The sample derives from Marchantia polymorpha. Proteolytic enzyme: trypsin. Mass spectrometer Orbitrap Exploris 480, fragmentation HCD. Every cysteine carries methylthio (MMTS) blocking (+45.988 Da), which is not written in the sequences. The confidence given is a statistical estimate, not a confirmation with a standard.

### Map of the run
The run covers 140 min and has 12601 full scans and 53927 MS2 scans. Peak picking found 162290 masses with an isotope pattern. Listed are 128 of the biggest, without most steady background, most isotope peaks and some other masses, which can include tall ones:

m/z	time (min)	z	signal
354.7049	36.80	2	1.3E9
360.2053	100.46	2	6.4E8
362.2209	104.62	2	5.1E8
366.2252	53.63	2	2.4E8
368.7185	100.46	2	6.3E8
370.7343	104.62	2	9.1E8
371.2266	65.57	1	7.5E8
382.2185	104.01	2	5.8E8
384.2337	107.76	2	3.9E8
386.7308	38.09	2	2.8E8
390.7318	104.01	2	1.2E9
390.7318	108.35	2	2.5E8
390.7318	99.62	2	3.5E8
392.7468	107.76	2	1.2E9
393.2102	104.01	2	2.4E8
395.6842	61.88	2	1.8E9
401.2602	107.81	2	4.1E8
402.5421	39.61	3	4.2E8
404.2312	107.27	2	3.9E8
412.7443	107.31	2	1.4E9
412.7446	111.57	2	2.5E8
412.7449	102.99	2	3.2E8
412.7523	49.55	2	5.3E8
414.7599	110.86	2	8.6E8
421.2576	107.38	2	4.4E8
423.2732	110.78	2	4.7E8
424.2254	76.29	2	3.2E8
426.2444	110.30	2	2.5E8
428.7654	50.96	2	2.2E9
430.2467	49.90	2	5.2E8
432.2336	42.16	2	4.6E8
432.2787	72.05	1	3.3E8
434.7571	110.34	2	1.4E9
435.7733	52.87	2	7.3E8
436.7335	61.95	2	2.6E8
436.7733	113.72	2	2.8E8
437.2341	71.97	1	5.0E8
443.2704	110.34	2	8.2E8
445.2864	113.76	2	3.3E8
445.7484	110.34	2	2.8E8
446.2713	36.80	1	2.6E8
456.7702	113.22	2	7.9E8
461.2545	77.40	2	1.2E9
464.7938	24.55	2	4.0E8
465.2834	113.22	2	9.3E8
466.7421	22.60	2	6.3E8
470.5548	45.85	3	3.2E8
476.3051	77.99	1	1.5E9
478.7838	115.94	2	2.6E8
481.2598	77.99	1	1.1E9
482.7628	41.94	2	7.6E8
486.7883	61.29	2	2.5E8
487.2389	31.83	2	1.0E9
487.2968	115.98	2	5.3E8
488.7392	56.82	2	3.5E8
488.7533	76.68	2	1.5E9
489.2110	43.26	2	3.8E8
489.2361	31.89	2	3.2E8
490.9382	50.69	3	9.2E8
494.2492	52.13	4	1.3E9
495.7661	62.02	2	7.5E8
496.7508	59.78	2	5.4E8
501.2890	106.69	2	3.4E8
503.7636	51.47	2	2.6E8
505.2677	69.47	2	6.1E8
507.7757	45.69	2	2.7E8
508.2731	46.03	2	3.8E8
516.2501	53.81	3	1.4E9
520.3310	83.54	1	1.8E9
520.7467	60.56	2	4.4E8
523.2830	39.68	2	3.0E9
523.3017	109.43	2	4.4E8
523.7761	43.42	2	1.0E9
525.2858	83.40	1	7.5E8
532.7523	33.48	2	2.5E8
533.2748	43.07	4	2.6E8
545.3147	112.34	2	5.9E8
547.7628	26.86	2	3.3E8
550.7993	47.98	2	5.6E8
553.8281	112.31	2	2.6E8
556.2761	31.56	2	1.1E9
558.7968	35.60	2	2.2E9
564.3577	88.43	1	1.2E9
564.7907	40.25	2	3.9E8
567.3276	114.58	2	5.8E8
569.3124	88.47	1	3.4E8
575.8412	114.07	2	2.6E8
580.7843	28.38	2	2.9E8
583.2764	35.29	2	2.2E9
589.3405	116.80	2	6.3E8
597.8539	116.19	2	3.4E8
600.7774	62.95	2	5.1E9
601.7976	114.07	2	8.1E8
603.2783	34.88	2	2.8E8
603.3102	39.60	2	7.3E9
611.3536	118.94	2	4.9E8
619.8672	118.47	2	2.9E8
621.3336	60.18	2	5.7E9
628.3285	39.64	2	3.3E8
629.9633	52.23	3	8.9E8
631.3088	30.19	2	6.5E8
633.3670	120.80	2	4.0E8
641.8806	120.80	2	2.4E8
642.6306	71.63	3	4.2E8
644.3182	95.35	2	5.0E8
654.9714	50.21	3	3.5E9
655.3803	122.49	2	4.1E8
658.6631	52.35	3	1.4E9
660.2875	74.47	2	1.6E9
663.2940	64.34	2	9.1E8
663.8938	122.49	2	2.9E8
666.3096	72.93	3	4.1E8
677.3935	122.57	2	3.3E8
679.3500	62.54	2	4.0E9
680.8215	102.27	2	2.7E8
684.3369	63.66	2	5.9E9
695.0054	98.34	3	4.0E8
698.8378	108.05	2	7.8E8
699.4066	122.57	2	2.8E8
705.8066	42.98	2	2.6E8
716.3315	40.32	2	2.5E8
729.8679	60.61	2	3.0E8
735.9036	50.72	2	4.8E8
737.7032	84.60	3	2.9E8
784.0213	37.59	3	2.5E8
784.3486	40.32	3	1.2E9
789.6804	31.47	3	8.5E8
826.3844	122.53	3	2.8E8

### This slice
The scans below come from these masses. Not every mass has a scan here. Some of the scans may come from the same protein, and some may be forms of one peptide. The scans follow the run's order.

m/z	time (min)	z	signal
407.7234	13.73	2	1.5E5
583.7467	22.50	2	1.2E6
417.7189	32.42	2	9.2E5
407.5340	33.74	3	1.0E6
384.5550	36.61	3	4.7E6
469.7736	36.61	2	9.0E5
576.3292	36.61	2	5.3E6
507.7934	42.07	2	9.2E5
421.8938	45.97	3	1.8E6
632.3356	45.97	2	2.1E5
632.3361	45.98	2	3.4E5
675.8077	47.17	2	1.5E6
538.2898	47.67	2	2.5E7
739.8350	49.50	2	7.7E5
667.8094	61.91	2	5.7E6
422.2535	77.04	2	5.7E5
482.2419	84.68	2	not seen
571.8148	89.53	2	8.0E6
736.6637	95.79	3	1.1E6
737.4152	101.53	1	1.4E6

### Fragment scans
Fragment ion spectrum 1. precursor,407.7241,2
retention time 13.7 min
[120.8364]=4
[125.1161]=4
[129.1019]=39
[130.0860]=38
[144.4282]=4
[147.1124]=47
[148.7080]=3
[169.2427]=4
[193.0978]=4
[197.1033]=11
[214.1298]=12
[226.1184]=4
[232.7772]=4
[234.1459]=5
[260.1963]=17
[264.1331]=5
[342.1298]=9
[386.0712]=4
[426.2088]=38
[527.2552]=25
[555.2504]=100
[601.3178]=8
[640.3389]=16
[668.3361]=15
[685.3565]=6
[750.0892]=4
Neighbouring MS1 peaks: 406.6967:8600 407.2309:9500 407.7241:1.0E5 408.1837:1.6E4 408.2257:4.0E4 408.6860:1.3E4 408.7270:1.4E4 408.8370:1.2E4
ID: GRPDEIK - 0.95
Interpreted peaks:
129.10 → y1-H2O
130.09 → y1-NH3
147.11 → y1
197.10 → b2-NH3
214.13 → b2
260.20 → y2
342.13 → internal PDE
426.21 → b4
527.26 → a5
555.25 → b5
601.32 → y5
640.34 → a6
668.34 → b6

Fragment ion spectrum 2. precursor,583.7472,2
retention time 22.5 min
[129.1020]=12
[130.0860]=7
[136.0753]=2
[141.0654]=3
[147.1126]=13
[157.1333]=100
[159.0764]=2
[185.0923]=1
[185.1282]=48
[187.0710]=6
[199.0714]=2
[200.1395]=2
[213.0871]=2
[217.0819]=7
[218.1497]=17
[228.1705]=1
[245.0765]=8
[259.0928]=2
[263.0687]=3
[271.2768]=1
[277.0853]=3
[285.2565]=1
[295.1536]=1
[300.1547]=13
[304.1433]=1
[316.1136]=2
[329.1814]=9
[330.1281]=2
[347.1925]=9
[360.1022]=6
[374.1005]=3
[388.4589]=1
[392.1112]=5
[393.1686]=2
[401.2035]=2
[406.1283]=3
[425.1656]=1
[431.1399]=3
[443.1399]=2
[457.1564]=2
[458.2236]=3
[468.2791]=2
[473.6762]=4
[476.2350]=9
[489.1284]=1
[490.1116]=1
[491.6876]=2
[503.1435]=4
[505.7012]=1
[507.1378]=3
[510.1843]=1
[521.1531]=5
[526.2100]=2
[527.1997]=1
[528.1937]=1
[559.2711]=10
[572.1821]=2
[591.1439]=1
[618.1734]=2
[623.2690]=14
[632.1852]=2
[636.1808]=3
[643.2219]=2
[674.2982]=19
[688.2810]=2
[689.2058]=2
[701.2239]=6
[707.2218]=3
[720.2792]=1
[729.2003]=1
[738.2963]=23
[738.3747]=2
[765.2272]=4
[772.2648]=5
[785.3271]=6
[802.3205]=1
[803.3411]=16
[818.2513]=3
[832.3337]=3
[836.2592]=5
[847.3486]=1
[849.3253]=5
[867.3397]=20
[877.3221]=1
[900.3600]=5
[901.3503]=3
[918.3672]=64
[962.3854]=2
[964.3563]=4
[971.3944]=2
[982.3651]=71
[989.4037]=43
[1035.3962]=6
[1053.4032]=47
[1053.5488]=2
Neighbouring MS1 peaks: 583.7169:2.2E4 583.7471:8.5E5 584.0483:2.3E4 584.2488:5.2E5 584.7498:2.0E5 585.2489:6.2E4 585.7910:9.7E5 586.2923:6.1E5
ID: LADEDM(ox)EEAK - 0.99
Interpreted peaks:
129.10 → y1-H2O
130.09 → y1-NH3
147.11 → y1
157.13 → a2
159.08 → internal AD-CO
185.13 → b2
187.07 → internal AD
200.14 → y2-H2O
217.08 → internal DE-CO
218.15 → y2
245.08 → internal DE
259.09 → internal EE
263.07 → internal DM(ox)
277.09 → internal M(ox)E
300.15 → b3
316.11 → internal ADE
329.18 → y3-H2O
330.13 → internal EEA
347.19 → y3
360.10 → internal DED
374.10 → internal EDM(ox)-H2O
392.11 → internal EDM(ox)
406.13 → internal M(ox)EE
425.17 → y7-H2O^2+
431.14 → internal ADED
458.22 → y4-H2O
476.24 → y4
491.69 → y8^2+
507.14 → internal DEDM(ox)
521.15 → internal EDM(ox)E
526.21 → b5-H2O
527.20 → y9^2+
559.27 → y5-CH4SO
623.27 → y5
674.30 → y6-CH4SO
720.28 → y6-H2O
738.30 → y6
803.34 → y7-CH4SO
849.33 → y7-H2O
867.34 → y7
918.37 → y8-CH4SO
964.36 → y8-H2O
982.37 → y8
989.40 → y9-CH4SO
1035.40 → y9-H2O
1053.40 → y9

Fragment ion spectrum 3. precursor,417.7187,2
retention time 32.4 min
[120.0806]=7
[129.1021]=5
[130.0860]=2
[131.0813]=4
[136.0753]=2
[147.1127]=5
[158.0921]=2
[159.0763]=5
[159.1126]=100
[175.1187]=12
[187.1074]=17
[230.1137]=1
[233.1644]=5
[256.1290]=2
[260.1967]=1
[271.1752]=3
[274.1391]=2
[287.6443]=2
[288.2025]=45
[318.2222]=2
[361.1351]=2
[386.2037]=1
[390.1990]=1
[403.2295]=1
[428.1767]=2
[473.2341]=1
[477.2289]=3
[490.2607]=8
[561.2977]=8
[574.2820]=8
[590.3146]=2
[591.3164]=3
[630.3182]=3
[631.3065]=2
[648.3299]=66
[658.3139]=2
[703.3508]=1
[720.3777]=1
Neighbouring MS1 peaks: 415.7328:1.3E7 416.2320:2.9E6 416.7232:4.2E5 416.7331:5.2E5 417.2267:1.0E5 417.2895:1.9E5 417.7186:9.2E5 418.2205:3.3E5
ID: SVSASDLR - 0.99
Interpreted peaks:
131.08 → internal SA-CO
158.09 → y1-NH3
159.08 → internal SA
159.11 → a2
175.12 → y1
187.11 → b2
256.13 → b3-H2O
271.18 → y2-NH3
274.14 → b3
288.20 → y2
361.14 → internal SASD
386.20 → y3-NH3
403.23 → y3
473.23 → y4-NH3
490.26 → y4
561.30 → y5
630.32 → y6-H2O
631.31 → y6-NH3
648.33 → y6

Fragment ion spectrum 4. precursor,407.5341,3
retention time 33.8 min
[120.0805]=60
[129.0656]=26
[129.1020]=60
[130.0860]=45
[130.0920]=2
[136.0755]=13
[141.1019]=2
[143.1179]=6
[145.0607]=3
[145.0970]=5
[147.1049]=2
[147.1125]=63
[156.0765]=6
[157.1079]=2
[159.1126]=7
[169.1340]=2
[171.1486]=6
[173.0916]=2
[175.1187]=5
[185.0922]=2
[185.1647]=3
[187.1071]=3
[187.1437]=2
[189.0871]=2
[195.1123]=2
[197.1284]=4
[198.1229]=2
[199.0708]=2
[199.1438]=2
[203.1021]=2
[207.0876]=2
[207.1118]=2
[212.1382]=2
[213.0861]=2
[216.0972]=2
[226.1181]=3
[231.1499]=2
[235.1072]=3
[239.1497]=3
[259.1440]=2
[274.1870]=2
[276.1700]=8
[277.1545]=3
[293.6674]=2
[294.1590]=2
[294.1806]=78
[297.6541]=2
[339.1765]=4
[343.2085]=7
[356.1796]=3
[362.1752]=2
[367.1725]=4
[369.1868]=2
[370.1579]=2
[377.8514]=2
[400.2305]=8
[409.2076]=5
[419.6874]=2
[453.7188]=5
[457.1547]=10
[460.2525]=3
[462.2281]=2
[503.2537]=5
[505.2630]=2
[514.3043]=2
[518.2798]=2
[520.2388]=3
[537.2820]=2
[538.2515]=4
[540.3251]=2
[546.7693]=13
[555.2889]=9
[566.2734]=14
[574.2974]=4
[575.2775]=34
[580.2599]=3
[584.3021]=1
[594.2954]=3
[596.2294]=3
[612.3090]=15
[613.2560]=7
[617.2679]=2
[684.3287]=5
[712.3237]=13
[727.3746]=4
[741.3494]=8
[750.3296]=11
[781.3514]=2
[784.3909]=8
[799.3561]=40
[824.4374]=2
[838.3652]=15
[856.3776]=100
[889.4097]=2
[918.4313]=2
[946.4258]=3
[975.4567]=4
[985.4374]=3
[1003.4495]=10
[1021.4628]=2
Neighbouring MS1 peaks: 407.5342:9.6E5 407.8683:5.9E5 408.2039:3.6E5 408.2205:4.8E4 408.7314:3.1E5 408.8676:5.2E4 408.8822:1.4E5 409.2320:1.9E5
ID: AGSVRPDEDFK - 0.99
Interpreted peaks:
120.08 → imm F
129.07 → b2
129.10 → y1-H2O
130.09 → y1-NH3
145.06 → internal GS
147.11 → y1
159.11 → internal SV-CO
185.09 → internal PD-CO
187.11 → internal SV
213.09 → internal PD
216.10 → b3
276.17 → y2-H2O
277.15 → y2-NH3
294.18 → y2
343.21 → internal SVR
369.19 → internal RPD
400.23 → internal GSVR
409.21 → y3
453.72 → y7^2+
457.15 → internal PDED
503.25 → y8^2+
520.24 → y4-H2O
538.25 → y4
546.77 → y9^2+
566.27 → y10-H2O^2+
575.28 → y10^2+
750.33 → y6
889.41 → y7-NH3

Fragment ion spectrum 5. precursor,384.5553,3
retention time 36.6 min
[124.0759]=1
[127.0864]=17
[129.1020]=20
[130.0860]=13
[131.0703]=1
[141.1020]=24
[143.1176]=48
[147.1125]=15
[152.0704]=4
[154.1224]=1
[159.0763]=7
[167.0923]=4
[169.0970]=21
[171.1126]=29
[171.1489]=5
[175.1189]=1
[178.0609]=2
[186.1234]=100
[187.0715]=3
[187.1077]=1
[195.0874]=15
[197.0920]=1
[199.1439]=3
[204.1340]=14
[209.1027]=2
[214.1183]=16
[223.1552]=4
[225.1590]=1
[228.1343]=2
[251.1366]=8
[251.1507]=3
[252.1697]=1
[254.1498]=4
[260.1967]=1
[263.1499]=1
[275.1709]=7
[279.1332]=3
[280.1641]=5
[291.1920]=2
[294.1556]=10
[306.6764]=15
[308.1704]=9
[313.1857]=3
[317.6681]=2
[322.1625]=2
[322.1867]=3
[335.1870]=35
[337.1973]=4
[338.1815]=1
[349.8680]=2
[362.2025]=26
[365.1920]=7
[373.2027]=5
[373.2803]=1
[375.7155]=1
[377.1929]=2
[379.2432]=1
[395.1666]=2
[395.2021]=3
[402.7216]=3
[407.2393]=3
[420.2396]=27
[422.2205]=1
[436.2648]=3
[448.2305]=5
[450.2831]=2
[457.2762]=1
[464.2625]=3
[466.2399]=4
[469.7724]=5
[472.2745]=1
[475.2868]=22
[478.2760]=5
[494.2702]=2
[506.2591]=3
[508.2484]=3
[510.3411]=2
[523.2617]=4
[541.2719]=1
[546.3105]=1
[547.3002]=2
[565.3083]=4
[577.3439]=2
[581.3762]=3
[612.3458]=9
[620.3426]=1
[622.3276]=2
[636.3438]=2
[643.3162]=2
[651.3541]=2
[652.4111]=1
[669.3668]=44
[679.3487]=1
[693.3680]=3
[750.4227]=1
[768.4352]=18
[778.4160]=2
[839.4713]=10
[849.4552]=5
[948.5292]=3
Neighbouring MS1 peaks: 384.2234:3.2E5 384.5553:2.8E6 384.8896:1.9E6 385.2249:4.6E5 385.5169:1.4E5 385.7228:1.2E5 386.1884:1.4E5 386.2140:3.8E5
ID: NVVAVGHISAGK - 0.99
Interpreted peaks:
129.10 → y1-H2O
130.09 → y1-NH3
143.12 → internal VA-CO
147.11 → y1
159.08 → internal SA
167.09 → internal GH-CO
171.11 → internal VA
171.15 → internal VV-CO
186.12 → a2
187.11 → y2-NH3
195.09 → internal GH
197.09 → b2-NH3
199.14 → internal VV
204.13 → y2
214.12 → b2
223.16 → internal HI-CO
228.13 → internal AVG
251.15 → internal HI
275.17 → y3
294.16 → internal VGH
306.68 → y6^2+
308.17 → internal GHI
313.19 → b3
335.19 → y7^2+
338.18 → internal HIS
362.20 → y4
365.19 → internal AVGH
375.72 → y8-H2O^2+
395.20 → internal GHIS
407.24 → internal VGHI
420.24 → y9^2+
457.28 → y5-H2O
469.77 → y10^2+
475.29 → y5
494.27 → b11-H2O^2+
612.35 → y6
651.35 → y7-H2O
669.37 → y7
750.42 → y8-H2O
768.44 → y8
839.47 → y9
948.53 → b10

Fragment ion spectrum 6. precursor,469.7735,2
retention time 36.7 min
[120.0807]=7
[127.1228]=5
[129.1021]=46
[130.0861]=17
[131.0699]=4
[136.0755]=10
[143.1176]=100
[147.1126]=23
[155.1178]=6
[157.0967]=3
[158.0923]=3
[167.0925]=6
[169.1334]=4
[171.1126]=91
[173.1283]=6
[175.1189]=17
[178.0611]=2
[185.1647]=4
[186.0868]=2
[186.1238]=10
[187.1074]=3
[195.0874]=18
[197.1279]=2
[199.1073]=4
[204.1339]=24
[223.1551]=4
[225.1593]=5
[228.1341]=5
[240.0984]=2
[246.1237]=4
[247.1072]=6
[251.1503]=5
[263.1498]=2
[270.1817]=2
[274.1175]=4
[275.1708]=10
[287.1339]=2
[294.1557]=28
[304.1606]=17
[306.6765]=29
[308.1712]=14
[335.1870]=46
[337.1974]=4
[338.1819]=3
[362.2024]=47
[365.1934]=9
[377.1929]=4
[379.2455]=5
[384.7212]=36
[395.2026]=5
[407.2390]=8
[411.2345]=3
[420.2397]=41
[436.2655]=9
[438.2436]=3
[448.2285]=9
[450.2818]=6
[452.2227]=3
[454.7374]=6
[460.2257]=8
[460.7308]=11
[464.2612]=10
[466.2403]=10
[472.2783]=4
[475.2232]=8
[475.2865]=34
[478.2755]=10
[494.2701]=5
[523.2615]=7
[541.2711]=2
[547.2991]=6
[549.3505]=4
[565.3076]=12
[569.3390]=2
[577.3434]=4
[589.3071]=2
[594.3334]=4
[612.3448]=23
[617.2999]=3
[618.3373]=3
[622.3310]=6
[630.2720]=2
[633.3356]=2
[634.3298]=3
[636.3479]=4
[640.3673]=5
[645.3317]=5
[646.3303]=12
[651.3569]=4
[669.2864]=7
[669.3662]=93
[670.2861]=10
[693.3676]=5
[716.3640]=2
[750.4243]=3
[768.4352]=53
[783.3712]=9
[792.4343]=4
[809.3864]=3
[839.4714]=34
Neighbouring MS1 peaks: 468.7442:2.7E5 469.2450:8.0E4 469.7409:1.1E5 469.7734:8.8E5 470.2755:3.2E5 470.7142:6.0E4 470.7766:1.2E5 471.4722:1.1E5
Against scan 5, this peptide measures about 213.11 Da lighter. The two peak together, so the shorter may have broken off the longer in the ion source. Shared peaks include scan 5's y5, y6, y6^2+, y7, y7^2+, y8, y9 and y9^2+.
ID: VAVGHISAGK - 0.99
Interpreted peaks:
129.10 → y1-H2O
130.09 → y1-NH3
143.12 → a2
147.11 → y1
157.10 → internal VG
167.09 → internal GH-CO
171.11 → b2
186.12 → y2-H2O
187.11 → y2-NH3
195.09 → internal GH
204.13 → y2
223.16 → internal HI-CO
228.13 → internal AVG
251.15 → internal HI
270.18 → b3
275.17 → y3
294.16 → internal VGH
306.68 → y6^2+
308.17 → internal GHI
335.19 → y7^2+
338.18 → internal HIS
362.20 → y4
365.19 → internal AVGH
384.72 → y8^2+
395.20 → internal GHIS
407.24 → internal VGHI
411.23 → y9-H2O^2+
420.24 → y9^2+
436.27 → a5
464.26 → b5
475.29 → y5
549.35 → a6
577.34 → b6
594.33 → y6-H2O
612.34 → y6
651.36 → y7-H2O
669.37 → y7
750.42 → y8-H2O
768.44 → y8
792.43 → b9
839.47 → y9

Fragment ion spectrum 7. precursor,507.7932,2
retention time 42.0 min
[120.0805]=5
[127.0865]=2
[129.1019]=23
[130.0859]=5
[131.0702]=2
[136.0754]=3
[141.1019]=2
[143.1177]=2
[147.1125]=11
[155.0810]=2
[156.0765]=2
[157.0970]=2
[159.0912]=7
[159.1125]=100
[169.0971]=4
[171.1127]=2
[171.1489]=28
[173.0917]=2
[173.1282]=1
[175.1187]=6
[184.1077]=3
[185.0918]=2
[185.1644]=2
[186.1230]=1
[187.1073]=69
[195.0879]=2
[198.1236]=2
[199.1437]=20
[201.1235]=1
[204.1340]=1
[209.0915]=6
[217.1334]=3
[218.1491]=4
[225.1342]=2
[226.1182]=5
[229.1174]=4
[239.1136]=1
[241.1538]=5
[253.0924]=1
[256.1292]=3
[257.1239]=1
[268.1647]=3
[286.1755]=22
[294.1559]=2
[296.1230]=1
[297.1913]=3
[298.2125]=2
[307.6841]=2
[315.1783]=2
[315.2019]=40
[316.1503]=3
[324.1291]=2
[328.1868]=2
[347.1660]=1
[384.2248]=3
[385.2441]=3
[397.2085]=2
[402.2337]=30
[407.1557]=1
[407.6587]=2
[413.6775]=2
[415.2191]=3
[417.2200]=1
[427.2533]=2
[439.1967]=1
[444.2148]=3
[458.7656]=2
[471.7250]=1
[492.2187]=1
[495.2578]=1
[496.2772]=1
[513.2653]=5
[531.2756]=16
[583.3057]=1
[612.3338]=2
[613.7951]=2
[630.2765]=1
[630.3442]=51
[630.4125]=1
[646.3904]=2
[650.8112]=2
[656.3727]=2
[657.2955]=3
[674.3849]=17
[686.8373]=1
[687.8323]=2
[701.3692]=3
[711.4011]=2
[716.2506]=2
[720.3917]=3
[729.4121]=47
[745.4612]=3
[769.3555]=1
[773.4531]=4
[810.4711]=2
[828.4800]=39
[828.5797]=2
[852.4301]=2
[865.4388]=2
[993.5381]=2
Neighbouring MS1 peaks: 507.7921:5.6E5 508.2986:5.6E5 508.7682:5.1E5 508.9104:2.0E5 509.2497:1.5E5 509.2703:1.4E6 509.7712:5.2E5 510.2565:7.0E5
ID: SVVVVESPAK - 0.99
Interpreted peaks:
129.10 → y1-H2O
130.09 → y1-NH3
147.11 → y1
157.10 → internal SP-CO
159.11 → a2
169.10 → b2-H2O
171.15 → internal VV-CO
185.09 → internal SP
187.11 → b2
199.14 → internal VV
201.12 → y2-NH3
218.15 → y2
229.12 → internal VE
256.13 → internal SPA
268.16 → b3-H2O
286.18 → b3
297.19 → y3-H2O
298.21 → internal VVV
315.20 → y3
316.15 → internal VES
328.19 → internal VVE
384.22 → y4-H2O
385.24 → b4
402.23 → y4
415.22 → internal VVES
427.25 → internal VVVE
513.27 → y5-H2O
531.28 → y5
612.33 → y6-H2O
630.34 → y6
711.40 → y7-H2O
729.41 → y7
810.47 → y8-H2O
828.48 → y8

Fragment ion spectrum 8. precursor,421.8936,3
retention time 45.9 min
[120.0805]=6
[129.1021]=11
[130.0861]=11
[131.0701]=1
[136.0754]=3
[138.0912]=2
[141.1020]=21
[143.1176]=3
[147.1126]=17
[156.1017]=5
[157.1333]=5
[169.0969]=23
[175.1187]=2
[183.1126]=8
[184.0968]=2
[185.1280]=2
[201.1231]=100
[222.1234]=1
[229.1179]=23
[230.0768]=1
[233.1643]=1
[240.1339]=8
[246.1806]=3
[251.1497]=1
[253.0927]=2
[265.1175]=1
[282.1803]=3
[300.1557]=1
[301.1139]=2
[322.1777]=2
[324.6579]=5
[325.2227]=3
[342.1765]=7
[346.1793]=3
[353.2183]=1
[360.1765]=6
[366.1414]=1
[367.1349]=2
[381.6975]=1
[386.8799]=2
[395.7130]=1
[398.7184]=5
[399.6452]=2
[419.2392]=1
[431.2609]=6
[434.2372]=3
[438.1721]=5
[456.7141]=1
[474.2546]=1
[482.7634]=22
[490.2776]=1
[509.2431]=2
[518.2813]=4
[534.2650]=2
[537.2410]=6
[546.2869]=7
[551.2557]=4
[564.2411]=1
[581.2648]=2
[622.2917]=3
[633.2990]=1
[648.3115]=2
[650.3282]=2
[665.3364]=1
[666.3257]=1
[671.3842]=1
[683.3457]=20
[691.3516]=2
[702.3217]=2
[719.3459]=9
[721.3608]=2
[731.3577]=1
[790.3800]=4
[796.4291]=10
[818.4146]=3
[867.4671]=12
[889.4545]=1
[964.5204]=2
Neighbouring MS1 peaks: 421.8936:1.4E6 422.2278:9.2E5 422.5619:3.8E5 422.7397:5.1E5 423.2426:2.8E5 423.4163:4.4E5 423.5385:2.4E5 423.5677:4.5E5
ID: DLAPAIHDNAVK - 0.99
Interpreted peaks:
129.10 → y1-H2O
130.09 → y1-NH3
141.10 → internal AP-CO
147.11 → y1
157.13 → internal LA-CO
169.10 → internal AP
185.13 → internal LA
201.12 → a2
229.12 → b2
230.08 → internal DN
240.13 → internal APA
246.18 → y2
251.15 → internal IH
253.09 → internal HD
282.18 → internal LAP
300.16 → b3
301.11 → internal DNA
322.18 → y9^3+
342.18 → y6^2+
353.22 → internal LAPA
367.13 → internal HDN
398.72 → y7^2+
419.24 → internal PAIH
431.26 → y4
434.24 → y8^2+
438.17 → internal HDNA
474.25 → y9-NH3^2+
482.76 → y9^2+
518.28 → y10^2+
534.27 → internal PAIHD
546.29 → y5
648.31 → internal PAIHDN
665.34 → y6-H2O
666.33 → y6-NH3
683.35 → y6
796.43 → y7
867.47 → y8
964.52 → y9

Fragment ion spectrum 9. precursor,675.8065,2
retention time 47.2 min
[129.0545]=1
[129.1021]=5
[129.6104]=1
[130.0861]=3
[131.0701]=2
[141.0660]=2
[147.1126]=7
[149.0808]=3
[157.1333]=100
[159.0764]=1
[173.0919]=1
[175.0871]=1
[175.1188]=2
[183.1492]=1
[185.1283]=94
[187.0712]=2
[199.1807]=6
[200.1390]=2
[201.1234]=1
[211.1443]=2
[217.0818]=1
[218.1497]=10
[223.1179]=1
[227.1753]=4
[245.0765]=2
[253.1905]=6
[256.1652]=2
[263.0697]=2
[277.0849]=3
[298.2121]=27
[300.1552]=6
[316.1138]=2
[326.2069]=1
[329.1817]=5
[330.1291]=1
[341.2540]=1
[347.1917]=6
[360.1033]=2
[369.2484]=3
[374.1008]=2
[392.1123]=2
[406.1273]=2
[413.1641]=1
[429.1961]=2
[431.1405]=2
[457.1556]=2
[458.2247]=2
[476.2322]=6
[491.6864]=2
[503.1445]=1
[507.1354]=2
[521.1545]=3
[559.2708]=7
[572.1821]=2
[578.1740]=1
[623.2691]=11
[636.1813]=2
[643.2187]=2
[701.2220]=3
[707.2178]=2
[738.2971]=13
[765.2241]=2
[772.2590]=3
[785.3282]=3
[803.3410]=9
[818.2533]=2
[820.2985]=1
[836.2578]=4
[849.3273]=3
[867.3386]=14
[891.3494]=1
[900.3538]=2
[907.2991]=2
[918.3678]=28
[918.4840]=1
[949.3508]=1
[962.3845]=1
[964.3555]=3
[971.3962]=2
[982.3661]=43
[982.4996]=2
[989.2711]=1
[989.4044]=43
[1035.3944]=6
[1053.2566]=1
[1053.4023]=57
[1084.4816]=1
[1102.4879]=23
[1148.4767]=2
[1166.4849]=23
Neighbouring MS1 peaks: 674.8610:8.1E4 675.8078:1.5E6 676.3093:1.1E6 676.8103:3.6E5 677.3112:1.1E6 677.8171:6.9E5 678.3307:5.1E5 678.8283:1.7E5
Against scan 2, the neutral mass is about 184.12 Da heavier. Shared peaks include that scan's y3, y4, y5, y6, y7, y8, y8^2+ and y9. Moved by the same mass: that scan's b2 to 369.25 (b4 here).
ID: ALLADEDM(ox)EEAK - 0.99
Interpreted peaks:
129.10 → y1-H2O
130.09 → y1-NH3
147.11 → y1
157.13 → a2
159.08 → internal AD-CO
185.13 → b2
187.07 → internal AD
199.18 → internal LL-CO
200.14 → y2-H2O
201.12 → y2-NH3
217.08 → internal DE-CO
218.15 → y2
227.18 → internal LL
245.08 → internal DE
263.07 → internal DM(ox)
277.08 → internal M(ox)E
298.21 → b3
300.16 → internal LAD
316.11 → internal ADE
329.18 → y3-H2O
330.13 → internal EEA
341.25 → a4
347.19 → y3
360.10 → internal DED
369.25 → b4
374.10 → internal EDM(ox)-H2O
392.11 → internal EDM(ox)
406.13 → internal M(ox)EE
429.20 → internal LADE
431.14 → internal ADED
458.22 → y4-H2O
476.23 → y4
491.69 → y8^2+
507.14 → internal DEDM(ox)
521.15 → internal EDM(ox)E
559.27 → y5-CH4SO
623.27 → y5
738.30 → y6
803.34 → y7-CH4SO
849.33 → y7-H2O
867.34 → y7
918.37 → y8-CH4SO
964.36 → y8-H2O
982.37 → y8
989.40 → y9-CH4SO
1035.39 → y9-H2O
1053.40 → y9
1102.49 → y10-CH4SO
1148.48 → y10-H2O
1166.48 → y10

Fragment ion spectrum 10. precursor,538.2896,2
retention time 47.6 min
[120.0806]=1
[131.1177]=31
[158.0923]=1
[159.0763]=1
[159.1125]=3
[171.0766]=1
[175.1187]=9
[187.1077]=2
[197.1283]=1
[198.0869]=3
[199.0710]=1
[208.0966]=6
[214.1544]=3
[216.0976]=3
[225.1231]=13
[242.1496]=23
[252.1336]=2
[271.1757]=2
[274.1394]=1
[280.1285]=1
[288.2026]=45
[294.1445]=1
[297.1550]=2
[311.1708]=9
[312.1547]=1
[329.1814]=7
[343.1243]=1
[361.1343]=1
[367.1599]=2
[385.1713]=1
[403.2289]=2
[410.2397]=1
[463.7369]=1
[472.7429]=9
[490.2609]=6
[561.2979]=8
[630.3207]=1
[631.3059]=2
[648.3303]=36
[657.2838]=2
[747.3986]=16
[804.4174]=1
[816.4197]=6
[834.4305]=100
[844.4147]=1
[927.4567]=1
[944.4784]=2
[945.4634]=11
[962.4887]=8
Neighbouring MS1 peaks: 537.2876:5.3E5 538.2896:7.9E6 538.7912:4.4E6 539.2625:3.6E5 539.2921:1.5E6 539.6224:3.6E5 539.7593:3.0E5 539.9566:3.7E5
Against scan 3, the neutral mass is about 241.14 Da heavier. Recurring here: that scan's y1, y2, y3, y4, y5 and y6.
ID: IQSVSASDLR - 0.99
Interpreted peaks:
158.09 → y1-NH3
159.08 → internal SA
159.11 → internal SV-CO
175.12 → y1
187.11 → internal SV
198.09 → internal QS-H2O
214.15 → a2
216.10 → internal QS
225.12 → b2-NH3
242.15 → b2
271.18 → y2-NH3
274.14 → internal SVS
288.20 → y2
311.17 → b3-H2O
312.15 → b3-NH3
329.18 → b3
361.13 → internal SASD
403.23 → y3
410.24 → b4-H2O
472.74 → y9-H2O^2+
490.26 → y4
561.30 → y5
630.32 → y6-H2O
631.31 → y6-NH3
648.33 → y6
747.40 → y7
816.42 → y8-H2O
834.43 → y8
944.48 → y9-H2O
945.46 → y9-NH3
962.49 → y9

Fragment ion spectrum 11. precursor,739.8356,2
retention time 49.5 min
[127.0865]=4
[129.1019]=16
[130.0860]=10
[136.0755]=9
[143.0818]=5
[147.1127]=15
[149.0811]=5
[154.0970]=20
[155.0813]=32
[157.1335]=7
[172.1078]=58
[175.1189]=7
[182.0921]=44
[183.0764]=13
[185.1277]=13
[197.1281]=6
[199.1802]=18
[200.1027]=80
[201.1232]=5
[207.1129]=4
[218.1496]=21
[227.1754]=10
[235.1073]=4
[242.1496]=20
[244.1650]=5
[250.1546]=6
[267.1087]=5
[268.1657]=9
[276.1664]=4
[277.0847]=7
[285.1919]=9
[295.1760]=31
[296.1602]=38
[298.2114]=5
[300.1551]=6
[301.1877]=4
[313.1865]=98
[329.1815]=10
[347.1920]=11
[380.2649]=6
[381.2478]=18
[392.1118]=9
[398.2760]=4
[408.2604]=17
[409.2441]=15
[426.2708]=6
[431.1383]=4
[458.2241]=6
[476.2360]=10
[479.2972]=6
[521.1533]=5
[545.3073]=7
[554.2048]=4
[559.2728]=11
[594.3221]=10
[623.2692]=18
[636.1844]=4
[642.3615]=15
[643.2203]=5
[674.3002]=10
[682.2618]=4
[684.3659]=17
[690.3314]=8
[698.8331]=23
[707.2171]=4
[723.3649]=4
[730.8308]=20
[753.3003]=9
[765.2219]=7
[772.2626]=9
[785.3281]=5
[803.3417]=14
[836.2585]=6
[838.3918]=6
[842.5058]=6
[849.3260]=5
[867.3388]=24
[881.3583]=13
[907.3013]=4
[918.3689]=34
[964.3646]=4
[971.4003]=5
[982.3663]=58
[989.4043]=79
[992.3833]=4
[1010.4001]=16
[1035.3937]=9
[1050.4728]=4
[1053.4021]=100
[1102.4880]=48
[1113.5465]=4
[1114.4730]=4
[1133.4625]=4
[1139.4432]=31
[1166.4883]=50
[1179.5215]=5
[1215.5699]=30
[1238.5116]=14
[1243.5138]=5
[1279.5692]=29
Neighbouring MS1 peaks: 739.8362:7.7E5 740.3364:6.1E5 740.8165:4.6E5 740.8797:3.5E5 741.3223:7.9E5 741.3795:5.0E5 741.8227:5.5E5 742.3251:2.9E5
Against scan 9, the neutral mass is about 128.06 Da heavier. Recurring here: that scan's y2, y3, y4, y5, y7, y8, y9 and y10. Shifted by that mass: scan 9's b2 to 313.19 (b3 here), b3 to 426.27 (b4 here).
ID: QALLADEDM(ox)EEAK - 0.99
Interpreted peaks:
129.10 → y1-H2O
130.09 → y1-NH3
147.11 → y1
157.13 → internal AL-CO
172.11 → a2
182.09 → b2-H2O
183.08 → b2-NH3
185.13 → internal AL
199.18 → internal LL-CO
200.10 → b2
201.12 → y2-NH3
218.15 → y2
227.18 → internal LL
277.08 → internal M(ox)E
285.19 → a3
295.18 → b3-H2O
296.16 → b3-NH3
298.21 → internal ALL
300.16 → internal LAD
313.19 → b3
329.18 → y3-H2O
347.19 → y3
392.11 → internal EDM(ox)
398.28 → a4
408.26 → b4-H2O
409.24 → b4-NH3
426.27 → b4
431.14 → internal ADED
458.22 → y4-H2O
476.24 → y4
479.30 → b5-H2O
521.15 → internal EDM(ox)E
559.27 → y5-CH4SO
594.32 → b6-H2O
623.27 → y5
674.30 → y6-CH4SO
723.36 → b7-H2O
730.83 → parent-H2O^2+
803.34 → y7-CH4SO
838.39 → b8-H2O
849.33 → y7-H2O
867.34 → y7
918.37 → y8-CH4SO
982.37 → y8
989.40 → y9-CH4SO
1035.39 → y9-H2O
1053.40 → y9
1102.49 → y10-CH4SO
1114.47 → b10-H2O
1166.49 → y10
1215.57 → y11-CH4SO
1243.51 → b11-H2O
1279.57 → y11

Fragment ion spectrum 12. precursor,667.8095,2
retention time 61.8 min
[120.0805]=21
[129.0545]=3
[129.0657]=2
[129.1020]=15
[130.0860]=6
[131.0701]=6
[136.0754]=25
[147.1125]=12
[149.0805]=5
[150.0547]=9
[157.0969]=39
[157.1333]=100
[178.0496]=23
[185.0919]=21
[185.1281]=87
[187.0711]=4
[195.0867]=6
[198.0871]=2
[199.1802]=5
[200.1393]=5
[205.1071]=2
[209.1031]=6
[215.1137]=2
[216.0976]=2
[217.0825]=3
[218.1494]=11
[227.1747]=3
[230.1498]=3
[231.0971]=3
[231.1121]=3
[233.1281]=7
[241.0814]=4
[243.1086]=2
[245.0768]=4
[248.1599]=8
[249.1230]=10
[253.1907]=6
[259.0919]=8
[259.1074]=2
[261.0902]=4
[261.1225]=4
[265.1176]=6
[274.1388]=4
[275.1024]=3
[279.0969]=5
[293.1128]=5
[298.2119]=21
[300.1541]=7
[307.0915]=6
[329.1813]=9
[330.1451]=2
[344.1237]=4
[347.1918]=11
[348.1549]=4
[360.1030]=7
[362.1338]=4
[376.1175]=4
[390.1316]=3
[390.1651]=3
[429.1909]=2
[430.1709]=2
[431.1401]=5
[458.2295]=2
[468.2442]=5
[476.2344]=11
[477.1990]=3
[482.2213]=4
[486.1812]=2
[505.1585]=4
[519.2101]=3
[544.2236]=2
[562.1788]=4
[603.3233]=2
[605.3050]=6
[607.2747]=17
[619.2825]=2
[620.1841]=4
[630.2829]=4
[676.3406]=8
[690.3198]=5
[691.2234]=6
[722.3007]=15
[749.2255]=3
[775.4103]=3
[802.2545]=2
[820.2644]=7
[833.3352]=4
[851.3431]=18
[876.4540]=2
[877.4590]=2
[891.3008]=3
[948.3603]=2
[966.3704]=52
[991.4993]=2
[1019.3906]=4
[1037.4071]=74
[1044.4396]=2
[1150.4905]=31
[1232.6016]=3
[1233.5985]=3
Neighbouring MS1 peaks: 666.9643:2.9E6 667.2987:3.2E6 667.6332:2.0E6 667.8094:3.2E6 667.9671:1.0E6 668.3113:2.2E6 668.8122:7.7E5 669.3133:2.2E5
Compared with scan 9, this peptide measures about 15.99 Da lighter. Shared peaks include that scan's b2, b3, y1, y2, y3 and y4. Moved by the same mass: that scan's y5 to 607.27, y6 to 722.30, y7 to 851.34, y8 to 966.37, y9 to 1037.41.
ID: ALLADEDMEEAK - 0.99
Interpreted peaks:
129.10 → y1-H2O
130.09 → y1-NH3
147.11 → y1
157.13 → a2
185.13 → b2
187.07 → internal AD
199.18 → internal LL-CO
200.14 → y2-H2O
217.08 → internal DE-CO
218.15 → y2
227.17 → internal LL
231.10 → internal EE-CO
241.08 → internal EE-H2O
245.08 → internal DE
259.09 → internal EE
261.09 → internal ME
298.21 → b3
300.15 → internal LAD
329.18 → y3-H2O
347.19 → y3
360.10 → internal DED
376.12 → internal EDM
390.13 → internal MEE
431.14 → internal ADED
476.23 → y4
505.16 → internal EDME
519.21 → y9^2+
607.27 → y5
722.30 → y6
833.34 → y7-H2O
851.34 → y7
948.36 → y8-H2O
966.37 → y8
1019.39 → y9-H2O
1037.41 → y9
1150.49 → y10

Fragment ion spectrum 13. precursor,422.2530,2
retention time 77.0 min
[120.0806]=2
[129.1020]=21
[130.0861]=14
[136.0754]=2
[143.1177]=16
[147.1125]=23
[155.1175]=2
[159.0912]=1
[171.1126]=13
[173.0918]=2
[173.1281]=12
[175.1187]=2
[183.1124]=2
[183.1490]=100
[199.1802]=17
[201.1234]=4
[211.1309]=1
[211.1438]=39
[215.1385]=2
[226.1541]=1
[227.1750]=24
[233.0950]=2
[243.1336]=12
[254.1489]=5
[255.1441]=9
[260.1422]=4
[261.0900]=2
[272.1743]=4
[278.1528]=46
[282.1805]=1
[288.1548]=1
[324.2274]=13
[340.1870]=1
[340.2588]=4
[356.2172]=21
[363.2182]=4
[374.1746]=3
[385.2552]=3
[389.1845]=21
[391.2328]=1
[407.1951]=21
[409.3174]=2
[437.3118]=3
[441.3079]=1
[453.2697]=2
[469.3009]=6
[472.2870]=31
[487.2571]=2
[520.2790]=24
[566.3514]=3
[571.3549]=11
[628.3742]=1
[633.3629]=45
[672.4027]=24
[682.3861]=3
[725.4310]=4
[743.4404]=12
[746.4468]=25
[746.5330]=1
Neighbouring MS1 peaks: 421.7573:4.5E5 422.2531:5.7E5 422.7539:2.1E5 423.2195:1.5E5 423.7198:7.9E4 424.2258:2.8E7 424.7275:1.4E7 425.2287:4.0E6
ID: PIIIEMK - 0.99
Interpreted peaks:
129.10 → y1-H2O
130.09 → y1-NH3
147.11 → y1
183.15 → a2
199.18 → internal II-CO
211.14 → b2
215.14 → internal IE-CO
227.18 → internal II
233.10 → internal EM-CO
243.13 → internal IE
260.14 → y2-H2O
261.09 → internal EM
278.15 → y2
324.23 → b3
340.26 → internal III
356.22 → internal IIE
374.17 → internal IEM
389.18 → y3-H2O
407.20 → y3
409.32 → a4
437.31 → b4
469.30 → internal IIIE
487.26 → internal IIEM
520.28 → y4
566.35 → b5
633.36 → y5
746.45 → y6

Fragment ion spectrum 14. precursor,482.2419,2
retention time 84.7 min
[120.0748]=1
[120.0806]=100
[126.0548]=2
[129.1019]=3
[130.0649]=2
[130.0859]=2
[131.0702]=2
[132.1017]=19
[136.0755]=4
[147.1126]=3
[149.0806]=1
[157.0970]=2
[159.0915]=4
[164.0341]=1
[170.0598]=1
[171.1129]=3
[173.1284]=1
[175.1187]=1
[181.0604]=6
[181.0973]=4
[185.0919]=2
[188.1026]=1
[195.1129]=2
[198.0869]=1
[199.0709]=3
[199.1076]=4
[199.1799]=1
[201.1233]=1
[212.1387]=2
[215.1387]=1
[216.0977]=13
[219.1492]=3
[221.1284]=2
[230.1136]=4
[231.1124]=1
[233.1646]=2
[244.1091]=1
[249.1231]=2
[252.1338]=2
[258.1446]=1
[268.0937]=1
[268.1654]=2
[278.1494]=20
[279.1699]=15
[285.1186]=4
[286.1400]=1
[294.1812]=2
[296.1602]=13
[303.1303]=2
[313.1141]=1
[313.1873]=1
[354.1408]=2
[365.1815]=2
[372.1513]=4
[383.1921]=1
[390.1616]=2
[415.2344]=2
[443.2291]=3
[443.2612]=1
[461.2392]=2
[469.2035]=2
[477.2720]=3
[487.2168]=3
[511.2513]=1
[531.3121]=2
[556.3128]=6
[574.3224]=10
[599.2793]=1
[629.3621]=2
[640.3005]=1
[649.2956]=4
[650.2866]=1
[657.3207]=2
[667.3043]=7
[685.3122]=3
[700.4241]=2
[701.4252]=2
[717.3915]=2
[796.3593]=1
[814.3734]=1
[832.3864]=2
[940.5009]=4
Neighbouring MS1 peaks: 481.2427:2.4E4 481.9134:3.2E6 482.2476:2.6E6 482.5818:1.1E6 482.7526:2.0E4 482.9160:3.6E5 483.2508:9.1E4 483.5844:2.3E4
ID: SQSSPPTFL - 0.99
Interpreted peaks:
120.08 → imm F
132.10 → y1
157.10 → internal SP-CO
171.11 → internal PT-CO
181.10 → internal PT-H2O
185.09 → internal SP
188.10 → a2
195.11 → internal PP
198.09 → b2-H2O
199.07 → b2-NH3
199.11 → internal PT
216.10 → b2
221.13 → internal TF-CO
231.11 → internal TF-H2O
249.12 → internal TF
278.15 → internal PPT-H2O
279.17 → y2
285.12 → b3-H2O
296.16 → internal PPT
303.13 → b3
372.15 → b4-H2O
383.19 → internal SPPT
390.16 → b4
443.23 → internal PPTF
469.20 → b5-H2O
477.27 → y4
487.22 → b5
556.31 → y5-H2O
574.32 → y5
657.32 → a7
667.30 → b7-H2O
685.31 → b7
814.37 → b8-H2O
832.39 → b8

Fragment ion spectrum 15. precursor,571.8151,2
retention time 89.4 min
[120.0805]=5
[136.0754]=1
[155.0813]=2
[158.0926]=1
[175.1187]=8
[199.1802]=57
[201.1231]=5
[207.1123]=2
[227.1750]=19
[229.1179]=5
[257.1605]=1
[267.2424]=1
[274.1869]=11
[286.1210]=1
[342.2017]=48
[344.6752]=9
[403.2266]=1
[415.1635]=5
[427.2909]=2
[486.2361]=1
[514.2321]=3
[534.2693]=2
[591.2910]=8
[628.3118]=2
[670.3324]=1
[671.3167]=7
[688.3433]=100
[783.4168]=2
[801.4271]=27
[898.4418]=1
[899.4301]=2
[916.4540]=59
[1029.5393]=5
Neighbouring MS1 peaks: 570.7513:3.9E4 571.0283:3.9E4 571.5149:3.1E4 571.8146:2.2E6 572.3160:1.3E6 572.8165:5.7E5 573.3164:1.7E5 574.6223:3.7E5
ID: LIDLPGMEVR - 0.99
Interpreted peaks:
155.08 → internal PG
158.09 → y1-NH3
175.12 → y1
199.18 → a2
201.12 → internal ID-CO
227.18 → b2
229.12 → internal ID
257.16 → y2-NH3
274.19 → y2
286.12 → internal PGM
342.20 → b3
344.68 → y6^2+
403.23 → y3
415.16 → internal PGME
514.23 → internal PGMEV
534.27 → y4
591.29 → y5
670.33 → y6-H2O
671.32 → y6-NH3
688.34 → y6
783.42 → y7-H2O
801.43 → y7
898.44 → y8-H2O
899.43 → y8-NH3
916.45 → y8
1029.54 → y9

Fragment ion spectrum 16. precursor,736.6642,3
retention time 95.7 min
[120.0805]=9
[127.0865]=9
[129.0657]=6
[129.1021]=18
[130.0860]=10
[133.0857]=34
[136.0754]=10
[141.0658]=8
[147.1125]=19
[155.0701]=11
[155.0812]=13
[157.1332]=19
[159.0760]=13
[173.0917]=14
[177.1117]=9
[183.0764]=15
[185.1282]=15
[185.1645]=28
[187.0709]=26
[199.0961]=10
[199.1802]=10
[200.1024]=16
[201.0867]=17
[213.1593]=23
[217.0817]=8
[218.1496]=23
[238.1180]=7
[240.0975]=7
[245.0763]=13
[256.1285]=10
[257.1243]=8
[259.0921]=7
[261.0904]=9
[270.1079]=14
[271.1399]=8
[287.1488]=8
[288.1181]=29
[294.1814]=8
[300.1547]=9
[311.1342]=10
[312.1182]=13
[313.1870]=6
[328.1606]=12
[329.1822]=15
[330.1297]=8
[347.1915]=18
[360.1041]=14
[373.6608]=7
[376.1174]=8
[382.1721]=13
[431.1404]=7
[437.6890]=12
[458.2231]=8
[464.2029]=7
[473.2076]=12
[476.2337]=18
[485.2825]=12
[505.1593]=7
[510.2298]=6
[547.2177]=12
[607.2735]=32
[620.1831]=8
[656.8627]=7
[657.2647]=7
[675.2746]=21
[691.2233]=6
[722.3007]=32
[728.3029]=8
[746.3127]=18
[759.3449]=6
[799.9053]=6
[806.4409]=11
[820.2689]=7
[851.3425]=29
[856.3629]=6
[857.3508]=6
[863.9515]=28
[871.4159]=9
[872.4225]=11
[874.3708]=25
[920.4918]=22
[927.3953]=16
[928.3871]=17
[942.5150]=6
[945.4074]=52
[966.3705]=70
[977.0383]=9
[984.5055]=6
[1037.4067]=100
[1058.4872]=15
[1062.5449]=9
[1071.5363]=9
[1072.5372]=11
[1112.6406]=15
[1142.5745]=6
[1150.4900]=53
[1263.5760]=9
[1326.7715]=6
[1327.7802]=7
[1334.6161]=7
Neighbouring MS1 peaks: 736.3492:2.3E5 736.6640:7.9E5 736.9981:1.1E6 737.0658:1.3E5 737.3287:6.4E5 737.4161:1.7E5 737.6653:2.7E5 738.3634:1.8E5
Against scan 12, the neutral mass is about 873.37 Da heavier. Shared peaks include scan 12's y3, y4, y5, y6, y7, y8, y9 and y10. Shifted by that mass: scan 12's b2 to 1058.49 (b10 here).
ID: ADTMQQAQALLADEDMEEAK - 0.99
Interpreted peaks:
129.10 → y1-H2O
130.09 → y1-NH3
147.11 → y1
157.13 → internal AL-CO
159.08 → a2
173.09 → internal EA-CO
183.08 → internal EA-H2O
185.13 → internal AL
187.07 → b2
200.10 → internal QA
201.09 → internal EA
217.08 → internal DT
218.15 → y2
245.08 → internal DE
257.12 → internal QQ
259.09 → internal EE
261.09 → internal ME
270.11 → b3-H2O
271.14 → internal AQA
288.12 → b3
300.15 → internal LAD
312.12 → internal EEA-H2O
313.19 → internal QAL
328.16 → internal QQA
329.18 → y3-H2O
330.13 → internal EEA
347.19 → y3
360.10 → internal DED
376.12 → internal EDM
431.14 → internal ADED
458.22 → y4-H2O
476.23 → y4
505.16 → internal EDME
547.22 → b5
607.27 → y5
657.26 → b6-H2O
675.27 → b6
722.30 → y6
728.30 → b7-H2O
746.31 → b7
851.34 → y7
856.36 → b8-H2O
857.35 → b8-NH3
874.37 → b8
927.40 → b9-H2O
928.39 → b9-NH3
945.41 → b9
966.37 → y8
1037.41 → y9
1058.49 → b10
1150.49 → y10
1263.58 → y11
1334.62 → y12

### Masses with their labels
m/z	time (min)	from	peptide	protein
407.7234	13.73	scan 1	GRPDEIK	dynamin GTPase (A0A176WGT2)
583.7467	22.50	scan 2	LADEDM(ox)EEAK	dynamin GTPase (A0A176WGT2)
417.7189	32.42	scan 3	SVSASDLR	dynamin GTPase (A0A176WGT2)
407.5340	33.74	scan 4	AGSVRPDEDFK	DNA topoisomerase (A0A176VDQ8)
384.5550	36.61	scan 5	NVVAVGHISAGK	dynamin GTPase (A0A176WGT2)
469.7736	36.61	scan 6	VAVGHISAGK	dynamin GTPase (A0A176WGT2)
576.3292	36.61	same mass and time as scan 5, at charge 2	NVVAVGHISAGK	dynamin GTPase (A0A176WGT2)
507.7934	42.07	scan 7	SVVVVESPAK	DNA topoisomerase (A0A176VDQ8)
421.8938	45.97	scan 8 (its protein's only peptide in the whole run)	DLAPAIHDNAVK	Uncharacterized protein (A0AAF6BFF6) (rests on one peptide)
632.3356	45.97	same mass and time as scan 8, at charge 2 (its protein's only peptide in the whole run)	DLAPAIHDNAVK	Uncharacterized protein (A0AAF6BFF6) (rests on one peptide)
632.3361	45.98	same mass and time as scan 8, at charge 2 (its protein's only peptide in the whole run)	DLAPAIHDNAVK	Uncharacterized protein (A0AAF6BFF6) (rests on one peptide)
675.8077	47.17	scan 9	ALLADEDM(ox)EEAK	dynamin GTPase (A0A176WGT2)
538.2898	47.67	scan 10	IQSVSASDLR	dynamin GTPase (A0A176WGT2)
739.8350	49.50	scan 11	QALLADEDM(ox)EEAK	dynamin GTPase (A0A176WGT2)
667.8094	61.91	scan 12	ALLADEDMEEAK	dynamin GTPase (A0A176WGT2)
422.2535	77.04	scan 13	PIIIEMK	dynamin GTPase (A0A176WGT2)
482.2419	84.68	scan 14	SQSSPPTFL	dynamin GTPase (A0A176WGT2)
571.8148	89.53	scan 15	LIDLPGMEVR	dynamin GTPase (A0A176WGT2)
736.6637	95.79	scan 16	ADTMQQAQALLADEDMEEAK	dynamin GTPase (A0A176WGT2)
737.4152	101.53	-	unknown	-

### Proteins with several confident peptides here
- Scans 1, 2, 3, 5, 6, 9, 10, 11, 12, 13, 14, 15 and 16: 12 peptides of dynamin GTPase (AXG93_1838s1110, A0A176WGT2). These scans cover residues 8-48, 72-78, 97-106, 122-128 and 141-150 of its 955 residues.
- Scans 4 and 7: 2 peptides of DNA topoisomerase (AXG93_4448s1080, A0A176VDQ8). These scans cover residues 172-181 and 209-219 of its 1037 residues.